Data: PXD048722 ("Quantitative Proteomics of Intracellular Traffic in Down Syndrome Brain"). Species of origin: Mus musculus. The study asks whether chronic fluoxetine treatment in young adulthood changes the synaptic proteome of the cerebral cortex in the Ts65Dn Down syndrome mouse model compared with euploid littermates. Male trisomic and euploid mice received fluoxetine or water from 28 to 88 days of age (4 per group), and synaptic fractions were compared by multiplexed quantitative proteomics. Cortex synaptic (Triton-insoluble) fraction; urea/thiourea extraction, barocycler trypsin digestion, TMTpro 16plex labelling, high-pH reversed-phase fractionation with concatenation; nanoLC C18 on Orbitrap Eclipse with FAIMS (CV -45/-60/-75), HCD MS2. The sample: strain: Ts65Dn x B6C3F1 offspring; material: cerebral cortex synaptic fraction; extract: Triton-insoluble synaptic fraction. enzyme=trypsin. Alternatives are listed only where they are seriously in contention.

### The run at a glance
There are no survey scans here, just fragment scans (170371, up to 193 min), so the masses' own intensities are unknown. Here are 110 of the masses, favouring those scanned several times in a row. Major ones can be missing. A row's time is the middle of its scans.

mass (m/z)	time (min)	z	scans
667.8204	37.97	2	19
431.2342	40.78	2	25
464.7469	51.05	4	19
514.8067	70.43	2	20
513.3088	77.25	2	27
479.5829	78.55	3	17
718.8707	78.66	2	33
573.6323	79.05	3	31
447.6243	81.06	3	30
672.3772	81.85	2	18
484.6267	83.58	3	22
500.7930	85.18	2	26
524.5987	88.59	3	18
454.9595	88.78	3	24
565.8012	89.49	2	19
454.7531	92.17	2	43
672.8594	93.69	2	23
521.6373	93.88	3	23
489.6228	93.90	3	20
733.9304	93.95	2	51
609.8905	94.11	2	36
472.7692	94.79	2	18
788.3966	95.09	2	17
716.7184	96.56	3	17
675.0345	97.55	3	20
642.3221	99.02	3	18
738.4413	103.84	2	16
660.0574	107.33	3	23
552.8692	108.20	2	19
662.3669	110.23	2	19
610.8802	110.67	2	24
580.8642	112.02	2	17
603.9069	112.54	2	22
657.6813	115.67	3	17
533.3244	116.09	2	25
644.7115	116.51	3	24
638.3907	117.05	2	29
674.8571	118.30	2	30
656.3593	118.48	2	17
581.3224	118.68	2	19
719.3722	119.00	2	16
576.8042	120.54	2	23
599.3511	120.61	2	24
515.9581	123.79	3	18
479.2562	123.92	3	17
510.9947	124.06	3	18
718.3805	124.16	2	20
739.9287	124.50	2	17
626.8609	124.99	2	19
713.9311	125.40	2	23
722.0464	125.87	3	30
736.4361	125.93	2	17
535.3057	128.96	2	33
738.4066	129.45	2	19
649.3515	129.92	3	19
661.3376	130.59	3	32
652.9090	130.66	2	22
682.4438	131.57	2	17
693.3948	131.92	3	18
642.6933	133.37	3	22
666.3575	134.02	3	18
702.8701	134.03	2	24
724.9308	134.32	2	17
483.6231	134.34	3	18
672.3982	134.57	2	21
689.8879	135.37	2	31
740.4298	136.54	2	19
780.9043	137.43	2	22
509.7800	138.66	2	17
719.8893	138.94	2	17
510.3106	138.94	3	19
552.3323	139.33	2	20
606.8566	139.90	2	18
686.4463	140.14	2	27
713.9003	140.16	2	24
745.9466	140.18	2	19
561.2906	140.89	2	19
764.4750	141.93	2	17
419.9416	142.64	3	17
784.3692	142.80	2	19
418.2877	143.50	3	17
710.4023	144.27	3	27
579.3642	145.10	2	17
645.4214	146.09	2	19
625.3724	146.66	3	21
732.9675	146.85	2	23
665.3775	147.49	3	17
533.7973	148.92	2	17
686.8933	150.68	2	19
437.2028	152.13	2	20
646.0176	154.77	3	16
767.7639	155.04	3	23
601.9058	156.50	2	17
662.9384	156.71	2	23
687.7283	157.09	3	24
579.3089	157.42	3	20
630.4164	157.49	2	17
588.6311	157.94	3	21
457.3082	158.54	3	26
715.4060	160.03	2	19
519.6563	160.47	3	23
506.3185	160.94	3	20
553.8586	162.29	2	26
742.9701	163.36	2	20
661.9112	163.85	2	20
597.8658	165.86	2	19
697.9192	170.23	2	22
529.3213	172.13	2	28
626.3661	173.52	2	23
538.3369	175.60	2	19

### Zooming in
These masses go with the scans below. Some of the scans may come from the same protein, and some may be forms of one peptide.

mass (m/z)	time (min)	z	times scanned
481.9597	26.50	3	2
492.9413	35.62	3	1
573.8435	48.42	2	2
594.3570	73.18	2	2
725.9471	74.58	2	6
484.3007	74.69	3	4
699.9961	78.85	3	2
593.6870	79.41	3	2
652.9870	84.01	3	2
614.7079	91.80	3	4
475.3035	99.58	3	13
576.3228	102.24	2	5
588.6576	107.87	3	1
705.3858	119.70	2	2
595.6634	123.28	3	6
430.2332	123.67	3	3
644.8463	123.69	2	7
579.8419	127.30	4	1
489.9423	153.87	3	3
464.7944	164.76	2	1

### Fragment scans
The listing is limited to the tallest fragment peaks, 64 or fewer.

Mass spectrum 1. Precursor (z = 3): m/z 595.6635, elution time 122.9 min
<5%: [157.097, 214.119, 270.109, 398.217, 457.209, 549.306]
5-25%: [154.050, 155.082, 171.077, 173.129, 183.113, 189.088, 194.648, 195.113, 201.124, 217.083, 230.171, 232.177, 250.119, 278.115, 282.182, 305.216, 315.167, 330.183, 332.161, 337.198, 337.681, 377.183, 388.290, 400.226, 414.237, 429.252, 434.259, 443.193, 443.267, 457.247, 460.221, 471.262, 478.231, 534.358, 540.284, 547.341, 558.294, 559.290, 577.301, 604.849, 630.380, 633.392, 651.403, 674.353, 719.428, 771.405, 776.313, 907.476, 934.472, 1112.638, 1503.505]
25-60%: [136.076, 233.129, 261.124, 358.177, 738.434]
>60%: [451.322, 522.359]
Matches:
* VTVNYPPYISEAK(tmtpro) (99%)
Source protein: Neurotrimin (Ntm, Q99PJ0)
Fragment matches: {"136.076": "imm. Y", "173.129": "a2", "183.113": "b2-H2O", "189.088": "SE-CO internal", "195.113": "PP internal", "201.124": "b2", "214.119": "VN internal", "217.083": "SE internal", "233.129": "YP-CO internal", "250.119": "NY-CO internal", "261.124": "YP internal", "278.115": "NY internal", "282.182": "b3-H2O", "305.216": "tag ion", "315.167": "TVN internal", "358.177": "YPP internal", "377.183": "VNY internal", "414.237": "b4", "451.322": "y1", "471.262": "PPYI internal", "478.231": "TVNY internal", "522.359": "y2", "549.306": "a5", "558.294": "PPYIS internal", "559.290": "b5-H2O", "577.301": "b5", "604.849": "y8 2+", "633.392": "y3-H2O", "651.403": "y3", "674.353": "b6", "738.434": "y4", "771.405": "b7", "934.472": "b8"}

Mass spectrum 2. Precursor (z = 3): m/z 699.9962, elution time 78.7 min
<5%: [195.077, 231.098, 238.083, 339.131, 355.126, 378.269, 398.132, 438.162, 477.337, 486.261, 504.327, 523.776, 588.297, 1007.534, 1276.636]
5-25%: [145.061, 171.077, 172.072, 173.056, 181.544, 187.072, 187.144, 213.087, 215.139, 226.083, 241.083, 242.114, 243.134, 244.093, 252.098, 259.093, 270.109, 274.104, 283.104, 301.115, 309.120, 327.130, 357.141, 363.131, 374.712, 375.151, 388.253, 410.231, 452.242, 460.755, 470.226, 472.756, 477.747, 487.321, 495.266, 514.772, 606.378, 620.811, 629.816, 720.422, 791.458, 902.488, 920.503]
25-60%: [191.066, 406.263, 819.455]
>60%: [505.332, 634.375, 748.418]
Matches:
* (tmtpro)-TVENATSGETLEENGAGD (90%)
Source protein: Proliferation-associated protein 2G4 (Pa2g4, P50580)
Fragment matches: {"145.061": "SG internal", "172.072": "NG internal", "173.056": "y2-H2O", "187.072": "GE internal", "187.144": "TL-CO internal", "191.066": "y2", "213.087": "ET-H2O internal", "215.139": "TL internal", "231.098": "ET internal", "241.083": "EE-H2O internal", "243.134": "LE internal", "244.093": "y3-H2O", "259.093": "EE internal", "274.104": "SGE internal", "301.115": "y4-H2O", "375.151": "TSGE internal", "378.269": "a1", "406.263": "b1", "477.337": "a2", "487.321": "b2-H2O", "505.332": "b2", "606.378": "a3", "634.375": "b3", "720.422": "a4", "748.418": "b4", "791.458": "a5", "819.455": "b5", "902.488": "b6-H2O", "920.503": "b6", "1007.534": "b7", "1276.636": "b10-H2O"}

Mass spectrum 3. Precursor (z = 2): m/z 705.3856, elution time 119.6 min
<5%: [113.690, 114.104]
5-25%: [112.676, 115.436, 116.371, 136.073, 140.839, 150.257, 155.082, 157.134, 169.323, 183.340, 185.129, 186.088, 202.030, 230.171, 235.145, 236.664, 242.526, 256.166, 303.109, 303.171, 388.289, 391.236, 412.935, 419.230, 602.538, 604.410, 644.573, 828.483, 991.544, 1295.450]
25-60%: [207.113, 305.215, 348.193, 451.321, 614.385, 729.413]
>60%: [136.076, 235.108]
Matches:
* YALAYVDYK(tmtpro) (99%)
Source protein: Mitochondrial import receptor subunit TOM34 (Tomm34, Q9CYG7)
Fragment matches: {"136.076": "imm. Y", "157.134": "AL-CO internal", "185.129": "AL internal", "207.113": "a2", "235.108": "b2", "256.166": "ALA internal", "305.215": "tag ion", "348.193": "b3", "391.236": "a4", "419.230": "b4", "451.321": "y1", "614.385": "y2", "729.413": "y3", "828.483": "y4", "991.544": "y5"}

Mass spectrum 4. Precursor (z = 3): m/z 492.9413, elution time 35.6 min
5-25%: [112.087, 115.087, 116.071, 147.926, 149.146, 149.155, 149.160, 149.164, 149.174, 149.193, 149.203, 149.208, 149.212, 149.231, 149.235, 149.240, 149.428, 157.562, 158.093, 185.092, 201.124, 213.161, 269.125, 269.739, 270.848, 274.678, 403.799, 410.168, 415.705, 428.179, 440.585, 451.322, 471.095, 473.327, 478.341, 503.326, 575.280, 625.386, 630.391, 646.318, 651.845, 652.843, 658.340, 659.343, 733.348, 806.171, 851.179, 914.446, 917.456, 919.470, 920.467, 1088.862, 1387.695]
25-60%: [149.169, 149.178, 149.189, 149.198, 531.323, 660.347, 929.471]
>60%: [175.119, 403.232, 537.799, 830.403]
Matches:
* (tmtpro)-SRVPSAGDVER (99%)
Source protein: Mitochondrial import receptor subunit TOM34 (Tomm34, Q9CYG7)
Fragment matches: {"112.087": "imm. R-NH3", "158.093": "y1-NH3", "175.119": "y1", "185.092": "PS internal", "274.678": "b2 2+", "403.232": "y3", "415.705": "y8 2+", "428.179": "PSAGD internal", "531.323": "b2-NH3", "537.799": "b8 2+", "575.280": "y5", "630.391": "b3-NH3", "646.318": "y6", "733.348": "y7", "830.403": "y8", "929.471": "y9"}

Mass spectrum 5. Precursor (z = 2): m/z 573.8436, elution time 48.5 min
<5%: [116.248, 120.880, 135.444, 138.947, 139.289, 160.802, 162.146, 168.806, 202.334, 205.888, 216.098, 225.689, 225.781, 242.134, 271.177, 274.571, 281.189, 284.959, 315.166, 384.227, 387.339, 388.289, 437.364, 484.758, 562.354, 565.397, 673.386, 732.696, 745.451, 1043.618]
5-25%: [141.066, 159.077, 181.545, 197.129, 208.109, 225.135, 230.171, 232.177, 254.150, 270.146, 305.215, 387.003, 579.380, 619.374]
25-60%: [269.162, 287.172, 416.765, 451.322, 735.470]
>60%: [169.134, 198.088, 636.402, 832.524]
Matches:
* GTGVPVGQK(tmtpro) (99%)
Source protein: Neurotrimin (Ntm, Q99PJ0)
Fragment matches: {"141.066": "b2-H2O", "159.077": "b2", "169.134": "VP-CO internal", "197.129": "VP internal", "198.088": "b3-H2O", "216.098": "b3", "254.150": "GVP internal", "287.172": "a4", "305.215": "tag ion", "315.166": "b4", "416.765": "y5 2+", "451.322": "y1", "562.354": "y2-NH3", "579.380": "y2", "619.374": "y3-NH3", "636.402": "y3", "735.470": "y4", "832.524": "y5"}

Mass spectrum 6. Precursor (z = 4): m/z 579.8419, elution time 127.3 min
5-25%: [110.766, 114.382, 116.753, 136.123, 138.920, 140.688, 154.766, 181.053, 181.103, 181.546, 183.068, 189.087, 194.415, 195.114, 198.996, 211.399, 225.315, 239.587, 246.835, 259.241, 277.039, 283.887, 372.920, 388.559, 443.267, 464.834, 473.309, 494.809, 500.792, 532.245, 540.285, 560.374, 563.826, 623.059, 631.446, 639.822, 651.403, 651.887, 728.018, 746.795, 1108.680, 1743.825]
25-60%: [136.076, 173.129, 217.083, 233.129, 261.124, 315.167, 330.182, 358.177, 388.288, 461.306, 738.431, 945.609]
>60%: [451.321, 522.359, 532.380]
Compared with scan 1, this peptide measures about 531.37 Da heavier. The peaks in common include scan 1's y1, y2, y3 and y4. Moved by the same mass: scan 1's b4 to 945.609 (b6 here), b5 to 1108.680 (b7 here).
Matches:
* VK(tmtpro)VTVNYPPYISEAK(tmtpro) (99%)
Source protein: Neurotrimin (Ntm, Q99PJ0)
Fragment matches: {"136.076": "imm. Y", "315.167": "TVN internal", "358.177": "YPP internal", "451.321": "y1", "473.309": "b6 2+", "522.359": "y2", "532.380": "b2", "631.446": "b3", "651.403": "y3", "651.887": "b9 2+", "738.431": "y4", "945.609": "b6", "1108.680": "b7"}

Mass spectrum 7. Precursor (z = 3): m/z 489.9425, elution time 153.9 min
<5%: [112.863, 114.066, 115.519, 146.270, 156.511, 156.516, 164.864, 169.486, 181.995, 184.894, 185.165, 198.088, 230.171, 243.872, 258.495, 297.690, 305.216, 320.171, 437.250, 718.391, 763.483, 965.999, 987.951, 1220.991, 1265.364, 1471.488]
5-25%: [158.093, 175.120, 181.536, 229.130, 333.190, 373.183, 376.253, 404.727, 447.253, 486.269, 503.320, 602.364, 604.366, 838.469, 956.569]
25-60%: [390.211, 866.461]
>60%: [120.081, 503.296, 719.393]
Matches:
* (tmtpro)-ALDDFVLGSAR (99%)
Source protein: PRA1 family protein 2 (Praf2, Q9JIG8)
Fragment matches: {"120.081": "imm. F", "158.093": "y1-NH3", "175.120": "y1", "229.130": "y2-NH3", "305.216": "tag ion", "333.190": "y3", "373.183": "y4-NH3", "376.253": "b1", "390.211": "y4", "486.269": "y5-NH3", "503.296": "y5", "602.364": "y6", "604.366": "b3", "719.393": "b4", "838.469": "a5", "866.461": "b5"}

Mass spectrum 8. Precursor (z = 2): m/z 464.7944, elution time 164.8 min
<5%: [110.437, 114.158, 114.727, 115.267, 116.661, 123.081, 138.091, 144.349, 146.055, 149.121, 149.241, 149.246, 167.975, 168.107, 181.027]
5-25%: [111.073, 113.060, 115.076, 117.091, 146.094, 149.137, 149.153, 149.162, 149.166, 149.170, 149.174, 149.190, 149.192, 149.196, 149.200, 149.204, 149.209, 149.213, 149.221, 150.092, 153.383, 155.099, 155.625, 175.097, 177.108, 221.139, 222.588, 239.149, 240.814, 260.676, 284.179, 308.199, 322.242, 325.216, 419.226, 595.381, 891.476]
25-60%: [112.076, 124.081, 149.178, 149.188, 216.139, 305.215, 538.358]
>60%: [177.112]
Matches: not identified

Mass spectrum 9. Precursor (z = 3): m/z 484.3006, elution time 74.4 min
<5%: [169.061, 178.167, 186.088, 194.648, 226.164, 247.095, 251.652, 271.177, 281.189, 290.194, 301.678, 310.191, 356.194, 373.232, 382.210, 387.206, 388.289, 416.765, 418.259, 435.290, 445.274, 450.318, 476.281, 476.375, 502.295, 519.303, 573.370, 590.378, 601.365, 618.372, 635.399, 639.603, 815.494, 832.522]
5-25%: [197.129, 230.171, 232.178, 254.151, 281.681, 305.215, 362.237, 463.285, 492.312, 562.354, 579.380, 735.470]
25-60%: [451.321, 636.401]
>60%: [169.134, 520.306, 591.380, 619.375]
Relative to scan 5, this peptide measures about 304.21 Da heavier. The peaks in common include that scan's y1, y2, y3, y4, y5 and y5 2+. Shifted by that mass: that scan's b2 to 463.285, b3 to 520.306, b4 to 619.375.
Matches:
* (tmtpro)-GTGVPVGQK(tmtpro) (99%)
Source protein: Neurotrimin (Ntm, Q99PJ0)
Fragment matches: {"169.134": "VP-CO internal", "186.088": "GQ internal", "197.129": "VP internal", "226.164": "y1 2+", "254.151": "GVP internal", "281.681": "y2-NH3 2+", "290.194": "y2 2+", "305.215": "tag ion", "310.191": "y3-NH3 2+", "362.237": "b1", "382.210": "PVGQ internal", "416.765": "y5 2+", "435.290": "a2", "445.274": "b2-H2O", "451.321": "y1", "463.285": "b2", "492.312": "a3", "502.295": "b3-H2O", "520.306": "b3", "562.354": "y2-NH3", "579.380": "y2", "591.380": "a4", "601.365": "b4-H2O", "619.375": "b4", "636.401": "y3", "735.470": "y4", "815.494": "b6", "832.522": "y5"}

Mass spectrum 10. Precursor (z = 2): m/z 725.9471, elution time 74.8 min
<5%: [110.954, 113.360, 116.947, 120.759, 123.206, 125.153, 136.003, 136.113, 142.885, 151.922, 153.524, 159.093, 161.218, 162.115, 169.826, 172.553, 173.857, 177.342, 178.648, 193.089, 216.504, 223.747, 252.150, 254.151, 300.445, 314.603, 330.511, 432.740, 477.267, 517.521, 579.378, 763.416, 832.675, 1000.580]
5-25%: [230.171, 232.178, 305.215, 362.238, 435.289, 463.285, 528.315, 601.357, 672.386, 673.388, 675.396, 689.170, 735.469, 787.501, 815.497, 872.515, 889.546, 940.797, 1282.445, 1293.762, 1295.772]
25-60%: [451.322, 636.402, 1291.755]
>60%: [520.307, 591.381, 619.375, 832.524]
Same neutral mass as scan 9, at another charge and at about the same time. The peaks in common include scan 9's b3, b4, b6, y1, y2, y3, y4 and y5.
Matches:
* (tmtpro)-GTGVPVGQK(tmtpro) (99%)
Source protein: Neurotrimin (Ntm, Q99PJ0)
Fragment matches: {"254.151": "GVP internal", "305.215": "tag ion", "362.238": "b1", "435.289": "a2", "451.322": "y1", "463.285": "b2", "520.307": "b3", "579.378": "y2", "591.381": "a4", "619.375": "b4", "636.402": "y3", "735.469": "y4", "787.501": "a6", "815.497": "b6", "832.524": "y5", "872.515": "b7", "1000.580": "b8"}

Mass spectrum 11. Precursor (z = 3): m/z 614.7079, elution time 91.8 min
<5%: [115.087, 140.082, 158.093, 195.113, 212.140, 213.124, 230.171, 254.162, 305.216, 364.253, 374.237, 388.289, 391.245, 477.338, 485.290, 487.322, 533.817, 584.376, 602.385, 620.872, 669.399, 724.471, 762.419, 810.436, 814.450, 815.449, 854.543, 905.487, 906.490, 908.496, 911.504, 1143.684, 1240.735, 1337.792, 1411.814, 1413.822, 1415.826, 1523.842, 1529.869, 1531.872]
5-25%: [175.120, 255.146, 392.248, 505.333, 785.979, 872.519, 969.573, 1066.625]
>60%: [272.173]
Matches:
* (tmtpro)-SLPPPK(tmtpro)LNDPR (99%)
Source protein: NADH dehydrogenase [ubiquinone] 1 subunit C2 (Ndufc2, Q9CQ54)
Fragment matches: {"158.093": "y1-NH3", "175.120": "y1", "195.113": "PP internal", "254.162": "y2-H2O", "255.146": "y2-NH3", "272.173": "y2", "305.216": "tag ion", "364.253": "a1", "392.248": "b1", "477.338": "a2", "487.322": "b2-H2O", "505.333": "b2", "584.376": "b3-H2O", "602.385": "b3", "620.872": "y8 2+", "669.399": "y9 2+", "724.471": "PPPK(tmtpro) internal", "785.979": "b9 2+", "854.543": "PPK(tmtpro)LN internal", "872.519": "PK(tmtpro)LND internal", "969.573": "PPK(tmtpro)LND internal", "1143.684": "y7", "1240.735": "y8", "1337.792": "y9"}

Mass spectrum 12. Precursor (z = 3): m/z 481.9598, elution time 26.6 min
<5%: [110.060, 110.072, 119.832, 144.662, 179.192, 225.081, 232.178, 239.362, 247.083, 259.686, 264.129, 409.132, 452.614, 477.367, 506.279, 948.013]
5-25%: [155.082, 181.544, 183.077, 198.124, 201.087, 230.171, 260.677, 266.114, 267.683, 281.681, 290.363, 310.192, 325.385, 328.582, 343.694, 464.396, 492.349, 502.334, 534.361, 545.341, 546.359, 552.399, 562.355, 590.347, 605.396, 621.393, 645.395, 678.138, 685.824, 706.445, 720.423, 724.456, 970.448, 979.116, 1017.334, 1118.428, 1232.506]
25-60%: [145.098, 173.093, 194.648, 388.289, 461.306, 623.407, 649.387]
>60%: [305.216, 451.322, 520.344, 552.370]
Matches:
* SK(tmtpro)EATATK(tmtpro) (99%)
Source protein: Mitochondrial import receptor subunit TOM34 (Tomm34, Q9CYG7)
Fragment matches: {"145.098": "AT-CO internal", "155.082": "AT-H2O internal", "173.093": "AT internal", "183.077": "EA-H2O internal", "201.087": "EA internal", "260.677": "b2 2+", "267.683": "y2-H2O 2+", "305.216": "tag ion", "451.322": "y1", "492.349": "a2", "502.334": "b2-H2O", "520.344": "b2", "534.361": "y2-H2O", "552.370": "y2", "562.355": "K(tmtpro)E internal", "605.396": "y3-H2O", "621.393": "a3", "623.407": "y3", "649.387": "b3", "706.445": "y4-H2O", "720.423": "b4", "724.456": "y4"}

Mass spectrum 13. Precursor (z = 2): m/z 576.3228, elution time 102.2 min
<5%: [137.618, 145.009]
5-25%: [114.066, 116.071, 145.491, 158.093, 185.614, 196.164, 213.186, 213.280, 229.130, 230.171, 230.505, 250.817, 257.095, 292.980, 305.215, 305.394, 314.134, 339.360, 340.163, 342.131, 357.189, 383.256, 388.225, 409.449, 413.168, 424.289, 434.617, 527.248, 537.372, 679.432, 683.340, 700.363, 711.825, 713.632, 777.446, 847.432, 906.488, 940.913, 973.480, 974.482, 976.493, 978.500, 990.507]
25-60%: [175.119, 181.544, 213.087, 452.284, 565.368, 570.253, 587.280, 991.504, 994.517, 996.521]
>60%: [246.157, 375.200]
Matches:
* (tmtpro)-FLPDEAR (98%)
Source protein: NADH dehydrogenase [ubiquinone] 1 subunit C2 (Ndufc2, Q9CQ54)
Fragment matches: {"158.093": "y1-NH3", "175.119": "y1", "213.087": "PD internal", "229.130": "y2-NH3", "246.157": "y2", "305.215": "tag ion", "342.131": "PDE internal", "357.189": "y3-H2O", "375.200": "y3", "413.168": "PDEA internal", "424.289": "a1", "452.284": "b1", "537.372": "a2", "565.368": "b2", "570.253": "y5-NH3", "587.280": "y5", "683.340": "y6-NH3", "700.363": "y6", "777.446": "b4", "906.488": "b5"}

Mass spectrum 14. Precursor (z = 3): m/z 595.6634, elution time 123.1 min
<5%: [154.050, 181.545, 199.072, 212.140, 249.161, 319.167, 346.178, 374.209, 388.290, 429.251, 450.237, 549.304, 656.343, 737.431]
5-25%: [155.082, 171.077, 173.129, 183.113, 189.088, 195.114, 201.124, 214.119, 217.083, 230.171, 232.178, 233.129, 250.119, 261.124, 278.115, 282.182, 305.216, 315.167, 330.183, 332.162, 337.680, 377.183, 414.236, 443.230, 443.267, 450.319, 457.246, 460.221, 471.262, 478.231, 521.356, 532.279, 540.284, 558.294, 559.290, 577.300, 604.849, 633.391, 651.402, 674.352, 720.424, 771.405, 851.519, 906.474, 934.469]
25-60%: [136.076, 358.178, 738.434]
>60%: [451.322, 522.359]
Same precursor as scan 1 and at about the same time. Shared peaks include that scan's b6, b7, b8, y1, y2, y3, y4 and y8 2+.
Matches:
* VTVNYPPYISEAK(tmtpro) (99%)
Source protein: Neurotrimin (Ntm, Q99PJ0)
Fragment matches: {"136.076": "imm. Y", "173.129": "a2", "183.113": "b2-H2O", "189.088": "SE-CO internal", "195.114": "PP internal", "199.072": "SE-H2O internal", "201.124": "b2", "214.119": "VN internal", "217.083": "SE internal", "233.129": "YP-CO internal", "250.119": "NY-CO internal", "261.124": "YP internal", "278.115": "NY internal", "282.182": "b3-H2O", "305.216": "tag ion", "315.167": "TVN internal", "358.178": "YPP internal", "374.209": "PYI internal", "377.183": "VNY internal", "414.236": "b4", "451.322": "y1", "471.262": "PPYI internal", "478.231": "TVNY internal", "522.359": "y2", "549.304": "a5", "558.294": "PPYIS internal", "559.290": "b5-H2O", "577.300": "b5", "604.849": "y8 2+", "633.391": "y3-H2O", "651.402": "y3", "656.343": "b6-H2O", "674.352": "b6", "720.424": "y4-H2O", "738.434": "y4", "771.405": "b7", "851.519": "y5", "906.474": "a8", "934.469": "b8"}

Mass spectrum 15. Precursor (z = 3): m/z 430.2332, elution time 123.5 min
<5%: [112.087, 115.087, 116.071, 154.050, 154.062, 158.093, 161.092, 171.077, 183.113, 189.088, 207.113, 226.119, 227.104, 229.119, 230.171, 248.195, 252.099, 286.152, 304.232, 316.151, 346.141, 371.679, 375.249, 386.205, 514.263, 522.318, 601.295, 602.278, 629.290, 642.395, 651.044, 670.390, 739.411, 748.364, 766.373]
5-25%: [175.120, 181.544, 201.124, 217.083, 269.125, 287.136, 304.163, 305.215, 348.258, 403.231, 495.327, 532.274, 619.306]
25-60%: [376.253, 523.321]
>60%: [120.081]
Matches:
* (tmtpro)-AFFSEVER (99%)
Source protein: Proliferation-associated protein 2G4 (Pa2g4, P50580)
Fragment matches: {"112.087": "imm. R-NH3", "120.081": "imm. F", "158.093": "y1-NH3", "175.120": "y1", "189.088": "SE-CO internal", "201.124": "EV-CO internal", "217.083": "SE internal", "229.119": "EV internal", "286.152": "y2-H2O", "287.136": "y2-NH3", "304.163": "y2", "305.215": "tag ion", "316.151": "SEV internal", "348.258": "a1", "376.253": "b1", "386.205": "y3-NH3", "403.231": "y3", "495.327": "a2", "514.263": "y4-H2O", "523.321": "b2", "532.274": "y4", "601.295": "y5-H2O", "602.278": "y5-NH3", "619.306": "y5", "642.395": "a3", "670.390": "b3", "739.411": "b4-H2O", "748.364": "y6-H2O", "766.373": "y6"}

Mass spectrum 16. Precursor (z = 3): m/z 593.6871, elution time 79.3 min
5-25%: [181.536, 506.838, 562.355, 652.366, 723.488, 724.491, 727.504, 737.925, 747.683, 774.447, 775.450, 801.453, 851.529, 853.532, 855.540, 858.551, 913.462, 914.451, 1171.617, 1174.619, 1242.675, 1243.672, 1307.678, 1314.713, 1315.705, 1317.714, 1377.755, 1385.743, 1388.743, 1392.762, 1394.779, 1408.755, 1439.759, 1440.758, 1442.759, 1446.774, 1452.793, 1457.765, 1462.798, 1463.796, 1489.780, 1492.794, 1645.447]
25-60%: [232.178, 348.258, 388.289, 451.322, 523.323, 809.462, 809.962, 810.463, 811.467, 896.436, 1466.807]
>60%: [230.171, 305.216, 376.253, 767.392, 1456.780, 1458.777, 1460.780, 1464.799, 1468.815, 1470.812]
Matches:
* (tmtpro)-AFEDEK(tmtpro)K(tmtpro) (98%)
Source protein: Proliferation-associated protein 2G4 (Pa2g4, P50580)
Fragment matches: {"305.216": "tag ion", "348.258": "a1", "376.253": "b1", "451.322": "y1", "506.838": "y3 2+", "523.323": "b2", "652.366": "b3", "767.392": "b4", "896.436": "b5"}

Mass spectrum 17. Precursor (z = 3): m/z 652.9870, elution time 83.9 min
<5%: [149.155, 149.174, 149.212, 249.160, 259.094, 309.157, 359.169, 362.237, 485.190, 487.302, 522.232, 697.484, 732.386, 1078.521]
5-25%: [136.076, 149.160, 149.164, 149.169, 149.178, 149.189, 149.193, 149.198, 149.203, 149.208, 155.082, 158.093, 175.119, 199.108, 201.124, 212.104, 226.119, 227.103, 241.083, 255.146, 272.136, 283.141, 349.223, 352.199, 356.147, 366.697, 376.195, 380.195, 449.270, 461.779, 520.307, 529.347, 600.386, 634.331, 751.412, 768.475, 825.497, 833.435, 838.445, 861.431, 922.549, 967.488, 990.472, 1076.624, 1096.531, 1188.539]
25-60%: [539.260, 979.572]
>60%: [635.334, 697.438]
Matches:
* (tmtpro)-GSADPEEESVLYSNR (99%)
Source protein: Mitochondrial import receptor subunit TOM34 (Tomm34, Q9CYG7)
Fragment matches: {"136.076": "imm. Y", "158.093": "y1-NH3", "175.119": "y1", "272.136": "y2-NH3", "356.147": "PEE internal", "359.169": "y3-NH3", "362.237": "b1", "376.195": "y3", "449.270": "b2", "485.190": "PEEE internal", "520.307": "b3", "522.232": "y4-NH3", "539.260": "y4", "634.331": "y5-H2O", "635.334": "b4", "732.386": "b5", "751.412": "y6", "833.435": "a6", "838.445": "y7", "861.431": "b6", "967.488": "y8", "990.472": "b7", "1078.521": "y9-H2O", "1096.531": "y9", "1188.539": "b9-H2O"}

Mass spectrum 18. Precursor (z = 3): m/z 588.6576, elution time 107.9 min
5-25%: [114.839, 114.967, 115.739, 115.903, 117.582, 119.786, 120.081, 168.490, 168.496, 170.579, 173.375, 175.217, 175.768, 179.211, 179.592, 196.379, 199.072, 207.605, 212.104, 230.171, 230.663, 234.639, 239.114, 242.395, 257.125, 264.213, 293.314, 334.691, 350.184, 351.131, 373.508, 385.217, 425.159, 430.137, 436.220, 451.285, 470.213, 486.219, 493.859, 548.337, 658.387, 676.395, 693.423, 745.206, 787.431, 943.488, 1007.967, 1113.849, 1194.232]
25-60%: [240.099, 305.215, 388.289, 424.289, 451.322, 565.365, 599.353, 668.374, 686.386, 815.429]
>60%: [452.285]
Matches:
* (tmtpro)-FFSEQQQNK(tmtpro) (99%)
Source protein: Protein PRRC2C (Prrc2c, Q3TLH4)
Fragment matches: {"120.081": "imm. F", "257.125": "QQ internal", "305.215": "tag ion", "424.289": "a1", "451.322": "y1", "452.285": "b1", "548.337": "y2-NH3", "565.365": "y2", "599.353": "b2", "658.387": "a3", "668.374": "b3-H2O", "676.395": "y3-NH3", "686.386": "b3", "693.423": "y3", "787.431": "a4", "815.429": "b4", "943.488": "b5"}

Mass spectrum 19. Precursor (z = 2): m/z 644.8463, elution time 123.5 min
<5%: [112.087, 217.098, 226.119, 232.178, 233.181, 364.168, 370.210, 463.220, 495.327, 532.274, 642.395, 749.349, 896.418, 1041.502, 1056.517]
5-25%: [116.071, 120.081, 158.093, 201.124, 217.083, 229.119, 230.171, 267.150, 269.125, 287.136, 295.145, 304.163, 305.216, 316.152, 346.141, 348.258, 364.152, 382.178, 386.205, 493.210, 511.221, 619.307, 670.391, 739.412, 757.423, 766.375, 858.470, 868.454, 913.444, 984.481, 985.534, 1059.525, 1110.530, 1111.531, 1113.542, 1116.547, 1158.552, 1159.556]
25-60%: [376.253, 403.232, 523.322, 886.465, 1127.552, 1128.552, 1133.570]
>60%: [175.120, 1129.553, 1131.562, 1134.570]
Same neutral mass as scan 15, in a different charge state and at about the same time. Recurring here: scan 15's b2, b3, y1, y2, y3, y4, y5 and y6.
Matches:
* (tmtpro)-AFFSEVER (99%)
Source protein: Proliferation-associated protein 2G4 (Pa2g4, P50580)
Fragment matches: {"112.087": "imm. R-NH3", "120.081": "imm. F", "158.093": "y1-NH3", "175.120": "y1", "287.136": "y2-NH3", "304.163": "y2", "305.216": "tag ion", "316.152": "SEV internal", "346.141": "FSE-H2O internal", "348.258": "a1", "364.152": "FSE internal", "364.168": "FFS-H2O internal", "376.253": "b1", "382.178": "FFS internal", "386.205": "y3-NH3", "403.232": "y3", "463.220": "FSEV internal", "495.327": "a2", "511.221": "FFSE internal", "523.322": "b2", "532.274": "y4", "619.307": "y5", "642.395": "a3", "670.391": "b3", "739.412": "b4-H2O", "749.349": "y6-NH3", "757.423": "b4", "766.375": "y6", "858.470": "a5", "868.454": "b5-H2O", "886.465": "b5", "896.418": "y7-NH3", "913.444": "y7", "985.534": "b6"}

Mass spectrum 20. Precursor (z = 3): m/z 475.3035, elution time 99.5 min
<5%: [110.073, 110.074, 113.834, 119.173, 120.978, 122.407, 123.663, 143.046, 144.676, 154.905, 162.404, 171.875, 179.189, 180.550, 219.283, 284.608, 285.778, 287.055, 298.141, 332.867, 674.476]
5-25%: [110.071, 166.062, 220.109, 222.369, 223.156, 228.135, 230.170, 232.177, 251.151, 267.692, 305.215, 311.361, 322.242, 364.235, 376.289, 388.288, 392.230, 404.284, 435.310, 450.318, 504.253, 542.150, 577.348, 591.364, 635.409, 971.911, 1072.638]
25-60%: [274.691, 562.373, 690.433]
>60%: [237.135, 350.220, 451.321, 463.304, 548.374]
Matches:
* VHLIVQVSPK(tmtpro) (99%)
Source protein: Neurotrimin (Ntm, Q99PJ0)
Fragment matches: {"110.071": "imm. H", "223.156": "HL-CO internal", "228.135": "VQ internal", "237.135": "b2", "251.151": "HL internal", "274.691": "y2 2+", "305.215": "tag ion", "350.220": "b3", "364.235": "HLI internal", "435.310": "a4", "451.321": "y1", "463.304": "b4", "548.374": "y2", "562.373": "b5", "635.409": "y3", "690.433": "b6"}

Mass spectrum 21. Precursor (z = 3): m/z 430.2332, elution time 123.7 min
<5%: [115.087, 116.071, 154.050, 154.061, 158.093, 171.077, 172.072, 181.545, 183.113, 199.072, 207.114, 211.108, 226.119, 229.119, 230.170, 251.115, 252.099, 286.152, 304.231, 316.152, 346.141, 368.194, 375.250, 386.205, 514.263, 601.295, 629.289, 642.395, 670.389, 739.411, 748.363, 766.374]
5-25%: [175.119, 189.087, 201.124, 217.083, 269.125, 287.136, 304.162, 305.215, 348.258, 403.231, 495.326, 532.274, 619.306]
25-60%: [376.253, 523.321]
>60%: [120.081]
The same precursor as scan 15 and at about the same time. Recurring here: that scan's b2, b3, y1, y2, y3, y4, y5 and y6.
Matches:
* (tmtpro)-AFFSEVER (99%)
Source protein: Proliferation-associated protein 2G4 (Pa2g4, P50580)
Fragment matches: {"120.081": "imm. F", "158.093": "y1-NH3", "175.119": "y1", "189.087": "SE-CO internal", "199.072": "SE-H2O internal", "201.124": "EV-CO internal", "211.108": "EV-H2O internal", "217.083": "SE internal", "229.119": "EV internal", "286.152": "y2-H2O", "287.136": "y2-NH3", "304.162": "y2", "305.215": "tag ion", "316.152": "SEV internal", "348.258": "a1", "376.253": "b1", "386.205": "y3-NH3", "403.231": "y3", "495.326": "a2", "514.263": "y4-H2O", "523.321": "b2", "532.274": "y4", "601.295": "y5-H2O", "619.306": "y5", "642.395": "a3", "670.389": "b3", "739.411": "b4-H2O", "748.363": "y6-H2O", "766.374": "y6"}

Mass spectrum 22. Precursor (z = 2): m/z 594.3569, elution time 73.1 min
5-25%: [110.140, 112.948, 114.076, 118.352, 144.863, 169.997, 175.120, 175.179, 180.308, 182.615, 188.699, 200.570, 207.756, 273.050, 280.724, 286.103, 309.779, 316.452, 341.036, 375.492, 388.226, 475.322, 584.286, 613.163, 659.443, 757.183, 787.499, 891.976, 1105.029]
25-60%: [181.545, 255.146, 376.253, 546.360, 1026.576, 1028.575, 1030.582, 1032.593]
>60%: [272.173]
Matches:
* (tmtpro)-AVALQEPR (99%)
Source protein: La-related protein 4 (Larp4, Q8BWW4)
Fragment matches: {"175.120": "y1", "255.146": "y2-NH3", "272.173": "y2", "376.253": "b1", "475.322": "b2", "546.360": "b3", "659.443": "b4", "787.499": "b5"}

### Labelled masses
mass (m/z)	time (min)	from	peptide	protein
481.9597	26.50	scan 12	SK(tmtpro)EATATK(tmtpro)	Tomm34
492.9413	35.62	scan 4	(tmtpro)-SRVPSAGDVER	Tomm34
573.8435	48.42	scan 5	GTGVPVGQK(tmtpro)	Ntm
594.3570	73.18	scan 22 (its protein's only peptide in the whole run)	(tmtpro)-AVALQEPR	Larp4 (rests on one peptide)
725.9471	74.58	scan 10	(tmtpro)-GTGVPVGQK(tmtpro)	Ntm
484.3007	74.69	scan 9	(tmtpro)-GTGVPVGQK(tmtpro)	Ntm
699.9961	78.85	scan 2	(tmtpro)-TVENATSGETLEENGAGD	Pa2g4
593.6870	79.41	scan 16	(tmtpro)-AFEDEK(tmtpro)K(tmtpro)	Pa2g4
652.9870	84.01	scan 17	(tmtpro)-GSADPEEESVLYSNR	Tomm34
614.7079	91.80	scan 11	(tmtpro)-SLPPPK(tmtpro)LNDPR	Ndufc2
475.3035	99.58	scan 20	VHLIVQVSPK(tmtpro)	Ntm
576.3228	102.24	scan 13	(tmtpro)-FLPDEAR	Ndufc2
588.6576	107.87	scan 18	(tmtpro)-FFSEQQQNK(tmtpro)	Prrc2c
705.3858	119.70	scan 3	YALAYVDYK(tmtpro)	Tomm34
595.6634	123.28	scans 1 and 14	VTVNYPPYISEAK(tmtpro)	Ntm
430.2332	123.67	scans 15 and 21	(tmtpro)-AFFSEVER	Pa2g4
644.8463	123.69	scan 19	(tmtpro)-AFFSEVER	Pa2g4
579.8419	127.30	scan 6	VK(tmtpro)VTVNYPPYISEAK(tmtpro)	Ntm
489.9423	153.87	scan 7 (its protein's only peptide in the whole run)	(tmtpro)-ALDDFVLGSAR	Praf2 (rests on one peptide)
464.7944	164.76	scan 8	unknown	-

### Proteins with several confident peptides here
- Scans 1, 5, 6, 9, 10, 14 and 20: 4 peptides of Neurotrimin (Ntm, Q99PJ0). These scans cover residues 128-137 and 215-238 of its 344 residues.
- Scans 2, 15, 16, 19 and 21: 3 peptides of Proliferation-associated protein 2G4 (Pa2g4, P50580). These scans cover residues 264-271, 282-288 and 377-394 of its 394 residues.
- Scans 3, 4, 12 and 17: 4 peptides of Mitochondrial import receptor subunit TOM34 (Tomm34, Q9CYG7). These scans cover residues 43-57, 101-109 and 174-192 of its 309 residues.
- Scans 11 and 13: 2 peptides of NADH dehydrogenase [ubiquinone] 1 subunit C2 (Ndufc2, Q9CQ54). These scans cover residues 13-30 of its 120 residues.